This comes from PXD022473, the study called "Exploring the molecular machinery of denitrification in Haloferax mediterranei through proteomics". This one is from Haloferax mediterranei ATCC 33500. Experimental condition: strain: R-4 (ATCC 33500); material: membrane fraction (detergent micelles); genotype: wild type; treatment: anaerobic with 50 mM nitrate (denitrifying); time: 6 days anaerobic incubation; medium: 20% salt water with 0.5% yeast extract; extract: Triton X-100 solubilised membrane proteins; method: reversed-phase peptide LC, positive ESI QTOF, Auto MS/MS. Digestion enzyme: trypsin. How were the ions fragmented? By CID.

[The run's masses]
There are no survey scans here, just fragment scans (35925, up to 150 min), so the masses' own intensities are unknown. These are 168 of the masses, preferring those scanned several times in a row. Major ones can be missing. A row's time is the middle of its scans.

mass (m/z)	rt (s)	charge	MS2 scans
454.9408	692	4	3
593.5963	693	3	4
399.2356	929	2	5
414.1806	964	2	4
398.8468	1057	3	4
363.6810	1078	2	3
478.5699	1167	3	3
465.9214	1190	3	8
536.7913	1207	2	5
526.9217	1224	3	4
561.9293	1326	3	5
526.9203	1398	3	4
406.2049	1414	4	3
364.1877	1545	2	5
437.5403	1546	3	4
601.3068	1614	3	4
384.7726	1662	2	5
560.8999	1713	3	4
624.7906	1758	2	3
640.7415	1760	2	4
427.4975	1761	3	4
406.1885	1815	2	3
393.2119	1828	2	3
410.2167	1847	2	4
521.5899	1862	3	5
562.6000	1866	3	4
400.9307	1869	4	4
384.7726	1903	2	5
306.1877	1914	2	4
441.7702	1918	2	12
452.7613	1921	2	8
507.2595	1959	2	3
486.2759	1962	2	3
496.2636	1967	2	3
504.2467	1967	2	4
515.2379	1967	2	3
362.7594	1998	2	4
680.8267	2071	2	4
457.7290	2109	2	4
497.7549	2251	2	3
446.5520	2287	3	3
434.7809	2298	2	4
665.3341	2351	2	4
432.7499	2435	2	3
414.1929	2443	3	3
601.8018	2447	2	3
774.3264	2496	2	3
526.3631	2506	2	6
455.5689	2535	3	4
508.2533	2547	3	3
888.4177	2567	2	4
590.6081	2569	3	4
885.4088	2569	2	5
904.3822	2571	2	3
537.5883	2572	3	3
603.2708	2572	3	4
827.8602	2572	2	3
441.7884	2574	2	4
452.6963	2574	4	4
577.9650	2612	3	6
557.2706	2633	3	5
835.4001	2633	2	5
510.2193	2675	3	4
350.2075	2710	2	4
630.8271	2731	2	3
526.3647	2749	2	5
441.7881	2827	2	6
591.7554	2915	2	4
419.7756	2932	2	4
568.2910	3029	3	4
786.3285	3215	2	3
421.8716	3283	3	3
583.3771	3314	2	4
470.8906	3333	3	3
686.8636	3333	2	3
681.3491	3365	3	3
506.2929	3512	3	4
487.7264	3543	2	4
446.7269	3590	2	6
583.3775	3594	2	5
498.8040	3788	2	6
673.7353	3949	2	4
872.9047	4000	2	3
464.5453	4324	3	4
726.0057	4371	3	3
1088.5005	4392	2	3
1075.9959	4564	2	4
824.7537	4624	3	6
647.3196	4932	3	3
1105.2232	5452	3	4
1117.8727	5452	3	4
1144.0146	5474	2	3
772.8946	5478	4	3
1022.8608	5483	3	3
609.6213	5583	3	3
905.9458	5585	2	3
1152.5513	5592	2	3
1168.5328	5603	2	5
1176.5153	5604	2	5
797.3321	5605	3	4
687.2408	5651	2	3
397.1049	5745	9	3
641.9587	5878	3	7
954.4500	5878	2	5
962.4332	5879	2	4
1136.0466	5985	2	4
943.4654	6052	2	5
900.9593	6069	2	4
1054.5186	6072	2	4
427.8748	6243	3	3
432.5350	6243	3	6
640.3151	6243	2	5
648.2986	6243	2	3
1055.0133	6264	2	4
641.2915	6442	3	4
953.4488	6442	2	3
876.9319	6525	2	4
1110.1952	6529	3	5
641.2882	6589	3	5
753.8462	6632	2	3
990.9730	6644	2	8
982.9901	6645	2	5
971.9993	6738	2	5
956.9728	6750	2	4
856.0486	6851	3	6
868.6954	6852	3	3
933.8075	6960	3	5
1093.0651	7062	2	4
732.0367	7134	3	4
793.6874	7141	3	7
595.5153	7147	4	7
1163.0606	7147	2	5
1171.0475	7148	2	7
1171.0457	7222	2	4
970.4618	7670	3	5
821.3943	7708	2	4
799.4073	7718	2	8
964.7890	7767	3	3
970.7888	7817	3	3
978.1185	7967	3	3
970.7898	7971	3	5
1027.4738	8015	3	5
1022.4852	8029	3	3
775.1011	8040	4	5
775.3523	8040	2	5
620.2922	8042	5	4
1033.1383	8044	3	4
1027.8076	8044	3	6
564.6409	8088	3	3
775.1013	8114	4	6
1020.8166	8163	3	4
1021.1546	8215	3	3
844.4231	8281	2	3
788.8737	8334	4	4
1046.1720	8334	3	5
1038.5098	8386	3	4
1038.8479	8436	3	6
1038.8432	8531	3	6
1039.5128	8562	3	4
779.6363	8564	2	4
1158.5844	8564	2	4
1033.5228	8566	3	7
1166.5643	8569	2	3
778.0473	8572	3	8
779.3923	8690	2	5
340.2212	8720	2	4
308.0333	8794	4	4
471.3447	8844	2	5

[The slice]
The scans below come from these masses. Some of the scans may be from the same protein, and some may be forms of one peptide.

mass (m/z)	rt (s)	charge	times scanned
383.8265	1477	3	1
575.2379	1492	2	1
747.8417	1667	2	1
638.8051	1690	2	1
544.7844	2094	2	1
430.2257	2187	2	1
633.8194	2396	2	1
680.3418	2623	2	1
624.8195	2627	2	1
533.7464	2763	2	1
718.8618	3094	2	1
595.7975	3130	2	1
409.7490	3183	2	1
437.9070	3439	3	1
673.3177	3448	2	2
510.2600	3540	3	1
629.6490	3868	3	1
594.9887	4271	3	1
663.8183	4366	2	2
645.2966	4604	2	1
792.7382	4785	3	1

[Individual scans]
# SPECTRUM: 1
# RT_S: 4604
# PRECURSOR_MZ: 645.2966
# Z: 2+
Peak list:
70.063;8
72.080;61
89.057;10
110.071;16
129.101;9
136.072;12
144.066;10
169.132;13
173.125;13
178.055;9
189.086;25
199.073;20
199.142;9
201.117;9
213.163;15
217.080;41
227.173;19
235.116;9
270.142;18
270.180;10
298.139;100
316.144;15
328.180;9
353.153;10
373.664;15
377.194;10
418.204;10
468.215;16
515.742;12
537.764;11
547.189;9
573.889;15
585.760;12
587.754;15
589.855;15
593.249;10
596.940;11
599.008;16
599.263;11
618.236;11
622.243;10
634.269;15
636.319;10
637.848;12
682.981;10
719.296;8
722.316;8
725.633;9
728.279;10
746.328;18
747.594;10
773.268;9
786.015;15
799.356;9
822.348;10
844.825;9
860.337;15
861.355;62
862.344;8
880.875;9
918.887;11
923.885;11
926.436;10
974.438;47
Assigned peaks:
70.063  immonium P
72.080  immonium V
110.071  immonium H
189.086  a(2)
199.073  b(2)-H2O
217.080  b(2)
298.139  b(3)-H2O
353.153  internal QSH
373.664  y(6) 2+
468.215  y(4)
587.754  b(10) 2+
599.263  y(5)
746.328  y(6)
861.355  y(7)
974.438  y(8)
Proposed peptides:
1. DTVLDFMQSHP, 0.99

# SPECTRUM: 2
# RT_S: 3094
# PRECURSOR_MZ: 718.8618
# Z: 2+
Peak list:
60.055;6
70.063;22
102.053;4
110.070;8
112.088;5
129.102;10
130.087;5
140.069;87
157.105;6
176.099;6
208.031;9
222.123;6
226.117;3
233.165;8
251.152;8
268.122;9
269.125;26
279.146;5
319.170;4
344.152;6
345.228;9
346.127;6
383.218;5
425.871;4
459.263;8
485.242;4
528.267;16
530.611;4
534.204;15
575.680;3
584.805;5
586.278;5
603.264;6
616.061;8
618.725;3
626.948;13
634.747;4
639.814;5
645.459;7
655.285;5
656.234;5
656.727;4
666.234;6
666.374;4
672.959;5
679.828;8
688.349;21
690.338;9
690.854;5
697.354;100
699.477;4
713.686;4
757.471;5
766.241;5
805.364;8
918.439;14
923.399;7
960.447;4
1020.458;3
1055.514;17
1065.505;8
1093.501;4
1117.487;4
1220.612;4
Assigned peaks:
70.063  immonium P
110.070  immonium H
112.088  immonium R-NH3
269.125  b(2)
345.228  y(3)
346.127  internal DET
528.267  y(9) 2+
584.805  y(10) 2+
639.814  y(11)-H2O 2+
690.338  y(6)
805.364  y(7)
918.439  y(8)
1055.514  y(9)
Proposed peptides:
1. [+43.0058]-PQIHLDDETVAR, 0.85
2. none of these, 0.15

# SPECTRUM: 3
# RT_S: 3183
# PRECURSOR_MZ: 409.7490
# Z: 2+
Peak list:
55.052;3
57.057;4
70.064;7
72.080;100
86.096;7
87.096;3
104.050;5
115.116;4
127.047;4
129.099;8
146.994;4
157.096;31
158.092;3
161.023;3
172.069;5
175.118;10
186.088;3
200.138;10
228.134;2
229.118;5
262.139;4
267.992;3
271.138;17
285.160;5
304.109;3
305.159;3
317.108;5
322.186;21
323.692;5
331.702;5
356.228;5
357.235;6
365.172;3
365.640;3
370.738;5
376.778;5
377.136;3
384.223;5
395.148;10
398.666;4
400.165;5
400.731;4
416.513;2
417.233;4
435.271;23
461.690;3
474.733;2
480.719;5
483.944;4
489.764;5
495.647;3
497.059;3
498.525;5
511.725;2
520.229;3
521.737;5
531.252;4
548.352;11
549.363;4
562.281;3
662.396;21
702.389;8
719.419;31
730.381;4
Assigned peaks:
72.080  immonium V
86.096  immonium L/I
157.096  b(2)
158.092  y(1)-NH3
175.118  y(1)
200.138  internal NL-CO
228.134  internal NL
271.138  b(3)
305.159  y(2)-NH3
322.186  y(2)
331.702  y(5) 2+
356.228  a(4)
384.223  b(4)
435.271  y(3)
548.352  y(4)
662.396  y(5)
702.389  y(6)-NH3
719.419  y(6)
Proposed peptides:
1. VGNLIFR, 0.99

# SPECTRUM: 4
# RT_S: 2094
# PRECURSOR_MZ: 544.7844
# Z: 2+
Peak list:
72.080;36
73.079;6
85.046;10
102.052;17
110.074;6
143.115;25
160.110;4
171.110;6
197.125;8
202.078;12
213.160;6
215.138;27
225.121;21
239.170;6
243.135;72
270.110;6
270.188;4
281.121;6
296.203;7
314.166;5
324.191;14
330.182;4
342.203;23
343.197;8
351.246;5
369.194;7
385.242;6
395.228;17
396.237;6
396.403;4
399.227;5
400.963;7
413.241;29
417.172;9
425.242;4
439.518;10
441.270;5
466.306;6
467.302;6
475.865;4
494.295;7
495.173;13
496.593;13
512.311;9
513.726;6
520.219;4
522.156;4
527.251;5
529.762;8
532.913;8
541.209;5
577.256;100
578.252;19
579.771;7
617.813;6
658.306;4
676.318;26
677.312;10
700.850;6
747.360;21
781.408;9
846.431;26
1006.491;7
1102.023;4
Assigned peaks:
72.080  immonium V
213.160  internal LV
215.138  a(2)
225.121  b(2)-H2O
243.135  b(2)
324.191  b(3)-H2O
342.203  b(3)
385.242  a(4)
395.228  b(4)-H2O
413.241  b(4)
494.295  b(5)-H2O
512.311  b(5)
577.256  y(5)
658.306  y(6)-H2O
676.318  y(6)
747.360  y(7)
781.408  b(8)-H2O
846.431  y(8)
Proposed peptides:
1. ELVAVGETDR, 0.90

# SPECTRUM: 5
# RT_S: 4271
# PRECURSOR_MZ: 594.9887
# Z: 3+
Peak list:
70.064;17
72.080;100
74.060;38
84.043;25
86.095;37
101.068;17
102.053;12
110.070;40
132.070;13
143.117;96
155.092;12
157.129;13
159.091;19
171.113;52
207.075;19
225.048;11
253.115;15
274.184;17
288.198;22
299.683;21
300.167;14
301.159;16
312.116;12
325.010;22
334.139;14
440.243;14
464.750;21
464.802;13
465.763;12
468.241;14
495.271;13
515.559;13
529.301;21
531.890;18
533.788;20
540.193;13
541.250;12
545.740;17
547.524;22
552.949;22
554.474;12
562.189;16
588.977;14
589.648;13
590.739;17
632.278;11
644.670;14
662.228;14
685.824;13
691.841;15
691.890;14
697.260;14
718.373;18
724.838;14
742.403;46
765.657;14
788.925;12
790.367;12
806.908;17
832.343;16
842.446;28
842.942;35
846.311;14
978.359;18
Assigned peaks:
70.064  immonium P
72.080  immonium V
74.060  immonium T
84.043  immonium E-H2O
86.095  immonium L/I
102.053  immonium E
110.070  immonium H
143.117  a(2)
171.113  b(2)
274.184  y(2)
464.750  y(8) 2+
588.977  precursor-H2O 3+
718.373  b(7)
742.403  y(13) 2+
806.908  y(14) 2+
842.446  y(15) 2+
842.942  y(15) 2+ isotope
Proposed peptides:
1. VAETFGIHPLTVEDVR, 0.90

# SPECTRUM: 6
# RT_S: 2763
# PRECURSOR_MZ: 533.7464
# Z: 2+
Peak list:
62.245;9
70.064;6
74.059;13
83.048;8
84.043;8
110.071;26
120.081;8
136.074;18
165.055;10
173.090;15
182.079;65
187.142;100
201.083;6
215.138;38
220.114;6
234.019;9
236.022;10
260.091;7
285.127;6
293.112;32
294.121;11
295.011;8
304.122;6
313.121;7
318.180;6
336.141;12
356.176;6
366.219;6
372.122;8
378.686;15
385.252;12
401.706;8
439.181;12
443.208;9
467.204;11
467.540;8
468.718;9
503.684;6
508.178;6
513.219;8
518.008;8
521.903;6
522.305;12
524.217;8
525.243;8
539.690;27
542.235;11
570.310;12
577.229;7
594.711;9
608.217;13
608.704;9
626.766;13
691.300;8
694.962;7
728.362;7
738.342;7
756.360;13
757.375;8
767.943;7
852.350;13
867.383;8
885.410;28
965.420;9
Assigned peaks:
74.059  a(1)
84.043  immonium E-H2O
110.071  immonium H
120.081  immonium F
136.074  immonium Y
182.079  y(1)
187.142  a(2)
215.138  b(2)
293.112  y(2)-H2O
378.686  b(7) 2+
443.208  b(8) 2+
570.310  b(5)
756.360  b(7)
852.350  y(7)
867.383  b(8)-H2O
885.410  b(8)
965.420  y(8)
Proposed peptides:
1. TLFHAGEEY, 0.98

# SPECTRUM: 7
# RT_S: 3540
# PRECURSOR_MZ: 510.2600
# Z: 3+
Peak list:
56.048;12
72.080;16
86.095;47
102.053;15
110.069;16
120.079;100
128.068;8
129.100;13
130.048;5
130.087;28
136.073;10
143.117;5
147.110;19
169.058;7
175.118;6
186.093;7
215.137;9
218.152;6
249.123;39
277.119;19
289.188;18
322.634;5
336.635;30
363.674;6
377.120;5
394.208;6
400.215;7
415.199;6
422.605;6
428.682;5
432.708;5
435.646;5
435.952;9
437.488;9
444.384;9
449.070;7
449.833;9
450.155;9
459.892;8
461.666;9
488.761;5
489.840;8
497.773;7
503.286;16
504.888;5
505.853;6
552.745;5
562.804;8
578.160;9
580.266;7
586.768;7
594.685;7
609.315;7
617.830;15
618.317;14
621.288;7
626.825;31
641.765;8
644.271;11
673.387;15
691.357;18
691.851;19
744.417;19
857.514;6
Assigned peaks:
72.080  immonium V
86.095  immonium L/I
110.069  immonium H
120.079  immonium F
130.087  y(1)-NH3
218.152  y(2)
249.123  a(2)
277.119  b(2)
289.188  y(3)
336.635  b(5) 2+
503.286  y(5)
617.830  y(12)-H2O 2+
618.317  y(12)-NH3 2+
626.825  y(12) 2+
673.387  y(7)
691.357  y(13) 2+
744.417  y(8)
857.514  y(9)
Proposed peptides:
1. FEEEHLAGLVDAAK, 0.99

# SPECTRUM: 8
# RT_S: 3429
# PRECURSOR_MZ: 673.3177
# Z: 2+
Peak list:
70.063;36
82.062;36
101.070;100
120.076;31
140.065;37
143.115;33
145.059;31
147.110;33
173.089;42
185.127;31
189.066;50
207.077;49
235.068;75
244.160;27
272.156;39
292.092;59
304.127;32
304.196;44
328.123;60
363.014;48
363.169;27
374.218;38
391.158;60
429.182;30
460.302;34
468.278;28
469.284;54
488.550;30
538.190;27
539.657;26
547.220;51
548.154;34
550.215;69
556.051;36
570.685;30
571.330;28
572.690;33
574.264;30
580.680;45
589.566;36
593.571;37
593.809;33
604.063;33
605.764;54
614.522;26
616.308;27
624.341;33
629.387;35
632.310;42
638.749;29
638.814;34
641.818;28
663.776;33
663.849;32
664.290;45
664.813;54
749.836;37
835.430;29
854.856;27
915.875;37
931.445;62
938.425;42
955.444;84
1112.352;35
Assigned peaks:
101.070  immonium Q
207.077  a(2)
292.092  b(3)
363.169  a(4)
391.158  b(4)
664.813  precursor-NH3 2+
938.425  y(8)-NH3
Proposed peptides:
1. M[+15.9949]SGVFQTFEGAR, 0.60
2. none of these, 0.40

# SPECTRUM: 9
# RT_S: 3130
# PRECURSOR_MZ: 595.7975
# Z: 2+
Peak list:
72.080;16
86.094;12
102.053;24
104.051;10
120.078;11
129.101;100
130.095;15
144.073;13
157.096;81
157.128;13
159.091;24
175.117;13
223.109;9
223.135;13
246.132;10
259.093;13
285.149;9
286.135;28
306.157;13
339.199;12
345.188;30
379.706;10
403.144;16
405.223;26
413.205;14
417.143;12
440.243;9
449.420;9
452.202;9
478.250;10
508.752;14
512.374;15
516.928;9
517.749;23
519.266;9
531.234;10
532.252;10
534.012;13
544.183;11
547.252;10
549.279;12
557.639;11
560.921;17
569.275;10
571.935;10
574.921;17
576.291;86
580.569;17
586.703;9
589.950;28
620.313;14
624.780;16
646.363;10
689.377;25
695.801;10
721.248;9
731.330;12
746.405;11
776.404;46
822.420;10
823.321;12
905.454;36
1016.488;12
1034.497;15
Assigned peaks:
72.080  immonium V
86.094  immonium L/I
102.053  immonium E
104.051  immonium M
129.101  a(2)
157.096  b(2)
175.117  y(1)
259.093  internal EE
286.135  b(3)
306.157  y(2)
345.188  y(6) 2+
379.706  y(7)-H2O 2+
405.223  y(3)
508.752  y(9)-H2O 2+
517.749  y(9) 2+
519.266  y(4)
576.291  y(5)
689.377  y(6)
776.404  y(7)
905.454  y(8)
1016.488  b(10)
1034.497  y(9)
Proposed peptides:
1. GVEESLGNVMR, 0.99

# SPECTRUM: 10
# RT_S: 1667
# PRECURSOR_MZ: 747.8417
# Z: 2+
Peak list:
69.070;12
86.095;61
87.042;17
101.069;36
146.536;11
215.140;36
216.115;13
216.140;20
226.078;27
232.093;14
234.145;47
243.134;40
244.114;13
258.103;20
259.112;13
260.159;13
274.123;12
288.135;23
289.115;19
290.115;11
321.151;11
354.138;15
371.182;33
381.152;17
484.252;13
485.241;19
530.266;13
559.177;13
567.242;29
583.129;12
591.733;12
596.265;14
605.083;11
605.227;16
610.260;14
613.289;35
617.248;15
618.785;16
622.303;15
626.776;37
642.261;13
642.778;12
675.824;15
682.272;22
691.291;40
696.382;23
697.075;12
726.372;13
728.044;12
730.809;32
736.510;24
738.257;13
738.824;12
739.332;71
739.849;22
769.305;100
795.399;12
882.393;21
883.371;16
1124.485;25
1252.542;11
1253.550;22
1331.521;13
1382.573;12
Assigned peaks:
86.095  immonium L/I
101.069  immonium Q
215.140  a(2)
234.145  y(2)
243.134  b(2)
484.252  internal QNQL
485.241  b(4)
567.242  y(5)
596.265  b(5)-NH3
613.289  b(5)
626.776  y(11) 2+
682.272  y(6)
691.291  y(12) 2+
726.372  b(6)
738.824  precursor-H2O 2+
739.332  precursor-NH3 2+
769.305  y(7)
795.399  b(7)-H2O
882.393  y(8)
1124.485  y(10)
1252.542  y(11)
1331.521  b(12)-NH3
Proposed peptides:
1. IEQNQLSDSDMSK, 0.99

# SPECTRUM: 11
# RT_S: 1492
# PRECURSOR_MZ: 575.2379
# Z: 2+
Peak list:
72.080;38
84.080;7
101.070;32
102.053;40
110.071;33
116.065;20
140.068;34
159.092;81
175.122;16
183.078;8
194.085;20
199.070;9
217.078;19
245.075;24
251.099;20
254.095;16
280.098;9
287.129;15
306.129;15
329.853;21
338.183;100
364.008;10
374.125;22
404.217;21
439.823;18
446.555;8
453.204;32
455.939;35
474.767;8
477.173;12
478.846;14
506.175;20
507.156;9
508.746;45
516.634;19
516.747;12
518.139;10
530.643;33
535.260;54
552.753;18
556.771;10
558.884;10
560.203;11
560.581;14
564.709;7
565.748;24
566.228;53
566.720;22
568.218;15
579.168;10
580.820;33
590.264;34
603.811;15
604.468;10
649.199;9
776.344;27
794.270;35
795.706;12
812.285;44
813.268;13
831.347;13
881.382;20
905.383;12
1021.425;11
Assigned peaks:
102.053  a(1)
110.071  immonium H
159.092  immonium W
175.122  y(1)
217.078  a(2)
245.075  b(2)
287.129  y(4)-NH3 2+
338.183  y(2)
374.125  b(3)
453.204  y(3)
560.203  b(4)
566.228  precursor-H2O 2+
566.720  precursor-NH3 2+
568.218  internal DEWH
590.264  y(4)
776.344  y(5)
794.270  b(6)-H2O
812.285  b(6)
905.383  y(6)
Proposed peptides:
1. EDEWHDYR, 0.99

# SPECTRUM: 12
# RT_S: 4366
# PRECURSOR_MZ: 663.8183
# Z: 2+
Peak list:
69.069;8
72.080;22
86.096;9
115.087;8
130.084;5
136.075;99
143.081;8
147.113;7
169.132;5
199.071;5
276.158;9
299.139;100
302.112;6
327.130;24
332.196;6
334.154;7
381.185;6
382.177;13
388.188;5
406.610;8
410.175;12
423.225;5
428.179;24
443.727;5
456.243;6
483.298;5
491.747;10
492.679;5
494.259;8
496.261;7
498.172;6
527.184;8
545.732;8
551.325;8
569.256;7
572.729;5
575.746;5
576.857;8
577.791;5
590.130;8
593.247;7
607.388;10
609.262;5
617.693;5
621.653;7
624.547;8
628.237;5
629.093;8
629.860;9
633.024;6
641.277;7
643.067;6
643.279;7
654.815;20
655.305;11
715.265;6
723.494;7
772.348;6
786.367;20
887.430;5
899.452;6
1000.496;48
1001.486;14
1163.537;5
Assigned peaks:
86.096  immonium L/I
130.084  y(1)-NH3
136.075  immonium Y
147.113  y(1)
276.158  y(2)
299.139  a(2)
327.130  b(2)
410.175  b(3)-H2O
423.225  y(3)
428.179  b(3)
491.747  y(8)-H2O 2+
494.259  y(4)
654.815  precursor-H2O 2+
655.305  precursor-NH3 2+
786.367  y(6)
899.452  y(7)
1000.496  y(8)
Proposed peptides:
1. YYTLYEAFEK, 0.99

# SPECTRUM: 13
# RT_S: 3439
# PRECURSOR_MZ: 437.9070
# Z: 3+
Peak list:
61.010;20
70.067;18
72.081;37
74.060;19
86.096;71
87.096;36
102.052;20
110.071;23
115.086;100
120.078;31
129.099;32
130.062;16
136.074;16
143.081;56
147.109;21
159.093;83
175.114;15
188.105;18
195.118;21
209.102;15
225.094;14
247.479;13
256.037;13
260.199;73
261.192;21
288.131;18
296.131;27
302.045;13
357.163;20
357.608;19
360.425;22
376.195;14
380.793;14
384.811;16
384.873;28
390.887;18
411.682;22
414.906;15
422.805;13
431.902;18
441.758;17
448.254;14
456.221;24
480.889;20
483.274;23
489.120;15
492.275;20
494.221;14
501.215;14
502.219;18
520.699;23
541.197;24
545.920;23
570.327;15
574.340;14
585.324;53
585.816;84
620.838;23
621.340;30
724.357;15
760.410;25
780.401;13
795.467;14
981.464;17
Assigned peaks:
70.067  immonium P
74.060  y(1) 2+
86.096  immonium L/I
110.071  immonium H
115.086  a(2)
120.078  immonium F
143.081  b(2)
260.199  y(2)
431.902  precursor-H2O 3+
585.324  y(10) 2+
620.838  y(11) 2+
621.340  y(11) 2+ isotope
981.464  b(9)
Proposed peptides:
1. AAHIPQSEFALK, 0.80
2. none of these, 0.20

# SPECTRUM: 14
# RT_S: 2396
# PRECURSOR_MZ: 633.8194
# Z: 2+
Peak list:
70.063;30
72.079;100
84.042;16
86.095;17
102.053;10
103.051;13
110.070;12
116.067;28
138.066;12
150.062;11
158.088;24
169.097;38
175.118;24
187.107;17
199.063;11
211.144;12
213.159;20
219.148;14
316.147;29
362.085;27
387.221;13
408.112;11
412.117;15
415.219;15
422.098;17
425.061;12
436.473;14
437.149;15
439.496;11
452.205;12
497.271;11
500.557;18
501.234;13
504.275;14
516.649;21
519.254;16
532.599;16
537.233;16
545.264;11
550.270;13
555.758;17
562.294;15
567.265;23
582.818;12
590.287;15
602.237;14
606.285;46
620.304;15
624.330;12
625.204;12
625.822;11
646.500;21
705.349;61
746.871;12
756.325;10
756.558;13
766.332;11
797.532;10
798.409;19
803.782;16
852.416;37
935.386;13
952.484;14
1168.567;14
Assigned peaks:
72.079  immonium V
102.053  immonium E
169.097  b(2)-H2O
175.118  y(1)
187.107  b(2)
316.147  b(3)
387.221  a(4)
415.219  b(4)
501.234  y(4)-H2O
519.254  y(4)
562.294  b(5)
606.285  y(5)
705.349  y(6)
852.416  y(7)
Proposed peptides:
1. VSEVFVSTNER, 0.99

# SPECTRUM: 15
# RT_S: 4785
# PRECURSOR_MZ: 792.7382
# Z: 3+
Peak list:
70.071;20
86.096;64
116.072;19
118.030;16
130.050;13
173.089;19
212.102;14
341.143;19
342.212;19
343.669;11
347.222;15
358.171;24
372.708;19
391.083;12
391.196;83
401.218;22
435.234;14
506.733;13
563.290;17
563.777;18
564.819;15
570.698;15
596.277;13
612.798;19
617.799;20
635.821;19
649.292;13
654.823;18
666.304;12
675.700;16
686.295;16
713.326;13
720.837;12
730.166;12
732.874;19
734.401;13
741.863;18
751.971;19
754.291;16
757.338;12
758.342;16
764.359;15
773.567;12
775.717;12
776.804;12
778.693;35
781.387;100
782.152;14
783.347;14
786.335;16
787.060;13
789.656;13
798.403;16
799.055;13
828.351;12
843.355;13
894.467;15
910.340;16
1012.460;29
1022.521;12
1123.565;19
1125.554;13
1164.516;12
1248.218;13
Assigned peaks:
86.096  immonium L/I
116.072  y(1)
358.171  internal QTQ
391.196  y(7) 2+
401.218  y(3)
506.733  b(9) 2+
563.290  b(10) 2+
617.799  y(11)-NH3 2+
713.326  b(6)
732.874  b(13)-H2O 2+
741.863  b(13) 2+
764.359  y(7)-NH3
781.387  y(7)
787.060  precursor-NH3 3+
798.403  b(14) 2+
894.467  y(8)
1012.460  b(9)
1022.521  y(9)
1123.565  y(10)
1125.554  b(10)
Proposed peptides:
1. ALHDEFIADIQTQLPPADERP, 0.90

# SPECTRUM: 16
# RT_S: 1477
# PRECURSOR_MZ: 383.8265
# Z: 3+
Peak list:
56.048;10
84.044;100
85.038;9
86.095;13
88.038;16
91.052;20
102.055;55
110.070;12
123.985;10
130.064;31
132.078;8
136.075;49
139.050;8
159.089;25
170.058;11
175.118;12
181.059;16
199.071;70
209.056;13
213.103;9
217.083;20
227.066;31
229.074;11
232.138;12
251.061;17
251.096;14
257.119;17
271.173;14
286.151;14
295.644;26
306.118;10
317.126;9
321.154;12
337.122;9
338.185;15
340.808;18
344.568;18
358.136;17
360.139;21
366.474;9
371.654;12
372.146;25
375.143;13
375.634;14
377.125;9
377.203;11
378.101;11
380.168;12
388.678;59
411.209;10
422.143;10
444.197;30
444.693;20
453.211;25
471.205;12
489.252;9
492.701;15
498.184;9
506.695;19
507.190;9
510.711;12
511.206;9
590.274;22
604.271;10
The same neutral mass as scan 11, at another charge and at about the same time. Recurring here: that scan's y(1), y(2), y(3) and y(4).
Assigned peaks:
84.044  immonium E-H2O
102.055  a(1)
110.070  immonium H
136.075  immonium Y
159.089  immonium W
175.118  y(1)
217.083  a(2)
227.066  b(2)-H2O
295.644  y(4) 2+
321.154  y(2)-NH3
338.185  y(2)
380.168  y(5)-NH3 2+
388.678  y(5) 2+
444.197  y(6)-H2O 2+
444.693  y(6)-NH3 2+
453.211  y(3)
510.711  y(7) 2+
590.274  y(4)
Proposed peptides:
1. EDEWHDYR, 0.99

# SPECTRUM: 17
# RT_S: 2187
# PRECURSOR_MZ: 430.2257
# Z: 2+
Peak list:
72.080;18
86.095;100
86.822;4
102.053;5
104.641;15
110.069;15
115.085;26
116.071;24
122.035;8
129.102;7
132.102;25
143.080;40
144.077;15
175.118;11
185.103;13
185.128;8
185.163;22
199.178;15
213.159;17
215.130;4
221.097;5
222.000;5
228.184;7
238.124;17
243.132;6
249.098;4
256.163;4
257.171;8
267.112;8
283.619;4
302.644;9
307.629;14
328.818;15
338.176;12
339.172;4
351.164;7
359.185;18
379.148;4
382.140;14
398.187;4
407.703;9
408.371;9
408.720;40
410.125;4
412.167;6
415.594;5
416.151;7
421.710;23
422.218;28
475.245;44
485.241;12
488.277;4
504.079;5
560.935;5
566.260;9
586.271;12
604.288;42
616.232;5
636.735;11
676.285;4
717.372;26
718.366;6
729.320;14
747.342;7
Assigned peaks:
86.095  immonium L/I
102.053  immonium E
110.069  immonium H
115.085  a(2)
143.080  b(2)
175.118  y(1)
185.128  internal AL
243.132  internal LE
256.163  b(3)
302.644  y(4) 2+
338.176  y(2)
359.185  y(5) 2+
421.710  precursor-NH3 2+
475.245  y(3)
586.271  y(4)-H2O
604.288  y(4)
717.372  y(5)
Proposed peptides:
1. AALEHYR, 0.95

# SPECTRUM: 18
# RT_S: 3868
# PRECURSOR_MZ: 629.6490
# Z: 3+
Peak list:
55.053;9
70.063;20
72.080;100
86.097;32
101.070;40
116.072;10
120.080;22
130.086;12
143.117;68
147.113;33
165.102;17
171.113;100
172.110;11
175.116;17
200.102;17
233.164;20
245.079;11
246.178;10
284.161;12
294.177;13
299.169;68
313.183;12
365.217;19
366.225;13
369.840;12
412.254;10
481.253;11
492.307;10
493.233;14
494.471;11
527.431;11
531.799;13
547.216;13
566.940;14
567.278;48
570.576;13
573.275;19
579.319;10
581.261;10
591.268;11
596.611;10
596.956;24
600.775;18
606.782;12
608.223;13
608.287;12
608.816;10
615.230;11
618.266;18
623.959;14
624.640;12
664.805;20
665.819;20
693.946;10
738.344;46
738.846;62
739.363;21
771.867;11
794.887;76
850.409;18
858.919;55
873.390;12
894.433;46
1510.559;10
Assigned peaks:
72.080  immonium V
86.097  immonium L/I
101.070  immonium Q
120.080  immonium F
130.086  y(1)-NH3
143.117  a(2)
147.113  y(1)
171.113  b(2)
200.102  internal AQ
294.177  y(2)
299.169  b(3)
365.217  y(3)
412.254  b(4)
600.775  y(9) 2+
664.805  y(10) 2+
738.344  y(11) 2+
738.846  y(11) 2+ isotope
794.887  y(12) 2+
850.409  y(13)-NH3 2+
858.919  y(13) 2+
894.433  y(14) 2+
Proposed peptides:
1. VAQLFQEEERYEAFK, 0.99

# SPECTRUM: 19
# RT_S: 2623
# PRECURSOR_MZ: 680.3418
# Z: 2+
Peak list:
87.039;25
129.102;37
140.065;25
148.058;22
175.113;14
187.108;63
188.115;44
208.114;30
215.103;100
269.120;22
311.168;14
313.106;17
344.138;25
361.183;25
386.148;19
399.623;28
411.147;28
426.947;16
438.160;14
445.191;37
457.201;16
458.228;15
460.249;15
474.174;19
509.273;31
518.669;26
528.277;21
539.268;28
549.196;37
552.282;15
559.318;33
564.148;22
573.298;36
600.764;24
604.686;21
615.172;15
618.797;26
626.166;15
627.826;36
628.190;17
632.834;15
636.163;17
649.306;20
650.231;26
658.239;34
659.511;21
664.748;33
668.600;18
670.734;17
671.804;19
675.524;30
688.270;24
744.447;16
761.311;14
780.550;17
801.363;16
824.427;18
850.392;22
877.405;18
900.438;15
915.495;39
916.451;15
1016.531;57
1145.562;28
Assigned peaks:
187.108  a(2)
215.103  b(2)
361.183  y(3)
445.191  b(4)
460.249  y(4)
559.318  y(5)
573.298  y(11) 2+
688.270  b(7)
801.363  b(8)
900.438  b(9)
915.495  y(9)
1016.531  y(10)
1145.562  y(11)
Proposed peptides:
1. DVETGDAIVVEGR, 0.99

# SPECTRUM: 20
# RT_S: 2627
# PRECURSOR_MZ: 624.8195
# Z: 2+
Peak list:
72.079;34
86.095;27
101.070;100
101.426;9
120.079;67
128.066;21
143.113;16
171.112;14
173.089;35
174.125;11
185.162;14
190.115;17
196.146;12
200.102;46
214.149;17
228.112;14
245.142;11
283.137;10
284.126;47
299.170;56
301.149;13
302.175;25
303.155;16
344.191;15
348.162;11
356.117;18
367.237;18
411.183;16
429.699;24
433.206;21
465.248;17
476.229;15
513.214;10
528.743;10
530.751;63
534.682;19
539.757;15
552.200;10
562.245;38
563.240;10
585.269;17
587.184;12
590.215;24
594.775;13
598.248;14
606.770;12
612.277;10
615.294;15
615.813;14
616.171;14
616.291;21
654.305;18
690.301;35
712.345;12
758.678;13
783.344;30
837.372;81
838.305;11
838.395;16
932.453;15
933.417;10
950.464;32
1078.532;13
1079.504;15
Relative to scan 18, this peptide measures about 638.30 Da lighter. Shared peaks include that scan's b(2) and b(3). Moved by the same mass, divided by the ion's charge: that scan's y(13) 2+ to 539.757 (y(8) 2+ here).
Assigned peaks:
72.079  immonium V
86.095  immonium L/I
101.070  immonium Q
120.079  immonium F
171.112  b(2)
299.170  b(3)
433.206  y(3)
530.751  y(8)-H2O 2+
539.757  y(8) 2+
562.245  y(4)
615.813  precursor-H2O 2+
616.291  precursor-NH3 2+
690.301  y(5)
837.372  y(6)
932.453  y(7)-H2O
933.417  y(7)-NH3
950.464  y(7)
Proposed peptides:
1. VAQLFQEEER, 0.99

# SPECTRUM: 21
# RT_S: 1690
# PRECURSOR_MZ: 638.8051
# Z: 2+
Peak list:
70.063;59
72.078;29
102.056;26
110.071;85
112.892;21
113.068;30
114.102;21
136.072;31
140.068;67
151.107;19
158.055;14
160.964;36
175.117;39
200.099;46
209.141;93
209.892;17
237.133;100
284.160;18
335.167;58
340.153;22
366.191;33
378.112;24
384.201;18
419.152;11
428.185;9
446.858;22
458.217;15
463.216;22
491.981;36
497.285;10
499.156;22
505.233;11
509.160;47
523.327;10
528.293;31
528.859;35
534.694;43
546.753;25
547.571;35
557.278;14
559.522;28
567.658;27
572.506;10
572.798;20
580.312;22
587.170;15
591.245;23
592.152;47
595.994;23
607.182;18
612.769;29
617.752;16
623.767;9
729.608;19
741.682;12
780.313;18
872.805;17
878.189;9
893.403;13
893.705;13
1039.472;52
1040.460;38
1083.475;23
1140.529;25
Assigned peaks:
72.078  immonium V
102.056  immonium E
110.071  immonium H
175.117  y(1)
209.141  a(2)
237.133  b(2)
366.191  b(3)-H2O
384.201  b(3)
497.285  b(4)
1039.472  y(9)
1083.475  b(10)-H2O
Proposed peptides:
1. HVFIGTSDEDR with an M+1 precursor, 0.55
2. none of these, 0.45

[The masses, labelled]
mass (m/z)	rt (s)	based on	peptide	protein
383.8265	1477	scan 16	EDEWHDYR	Fe3+-hydroxamate ABC transporter substrate-binding protein (I3R4S6)
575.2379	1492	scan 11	EDEWHDYR	Fe3+-hydroxamate ABC transporter substrate-binding protein (I3R4S6)
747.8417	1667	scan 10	IEQNQLSDSDMSK	Fe3+-hydroxamate ABC transporter substrate-binding protein (I3R4S6)
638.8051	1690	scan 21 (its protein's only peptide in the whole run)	HVFIGTSDEDR with an M+1 precursor (uncertain)	DUF7124 domain-containing protein (I3R732), if the peptide is right (rests on one peptide)
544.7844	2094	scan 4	ELVAVGETDR	hcpG
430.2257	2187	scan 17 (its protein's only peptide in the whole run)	AALEHYR	stt3 (rests on one peptide)
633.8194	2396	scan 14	VSEVFVSTNER	graD
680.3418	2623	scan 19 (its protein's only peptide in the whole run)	DVETGDAIVVEGR	trmB (rests on one peptide)
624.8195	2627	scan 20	VAQLFQEEER	Fe3+-hydroxamate ABC transporter substrate-binding protein (I3R4S6)
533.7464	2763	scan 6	TLFHAGEEY	Uncharacterized protein (M0J8A5)
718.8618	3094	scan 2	[+43.0058]-PQIHLDDETVAR	Uncharacterized protein (M0J8A5)
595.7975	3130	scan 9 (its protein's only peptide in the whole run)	GVEESLGNVMR	DUF7124 domain-containing protein (I3R732) (rests on one peptide)
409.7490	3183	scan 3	VGNLIFR	Fe3+-hydroxamate ABC transporter substrate-binding protein (I3R4S6)
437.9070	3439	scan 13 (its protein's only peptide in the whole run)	AAHIPQSEFALK (uncertain)	Uncharacterized protein (I3R574), if the peptide is right (rests on one peptide)
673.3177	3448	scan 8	M[+15.9949]SGVFQTFEGAR (uncertain)	hcpG, if the peptide is right
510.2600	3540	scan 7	FEEEHLAGLVDAAK	hcpG
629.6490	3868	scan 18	VAQLFQEEERYEAFK	Fe3+-hydroxamate ABC transporter substrate-binding protein (I3R4S6)
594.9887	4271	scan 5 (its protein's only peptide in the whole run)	VAETFGIHPLTVEDVR	corA (rests on one peptide)
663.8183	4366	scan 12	YYTLYEAFEK	Fe3+-hydroxamate ABC transporter substrate-binding protein (I3R4S6)
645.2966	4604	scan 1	DTVLDFMQSHP	Fe3+-hydroxamate ABC transporter substrate-binding protein (I3R4S6)
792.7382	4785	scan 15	ALHDEFIADIQTQLPPADERP	Fe3+-hydroxamate ABC transporter substrate-binding protein (I3R4S6)

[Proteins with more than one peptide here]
- Scans 1, 3, 10, 11, 12, 15, 16, 18 and 20: 8 peptides of Fe3+-hydroxamate ABC transporter substrate-binding protein (HFX_1529, I3R4S6). These scans cover residues 136-148, 188-194, 196-249 and 332-342 of its 407 residues.
- Scans 2 and 6: 2 peptides of Uncharacterized protein (C439_02697, M0J8A5). These scans cover residues 2-13 and 41-49 of its 49 residues.
- Scans 4 and 7: 2 peptides of Cytochrome Fbr (hcpG, I3R3Y9). These scans cover residues 409-418 and 452-465 of its 818 residues. Scan 8 may belong here too.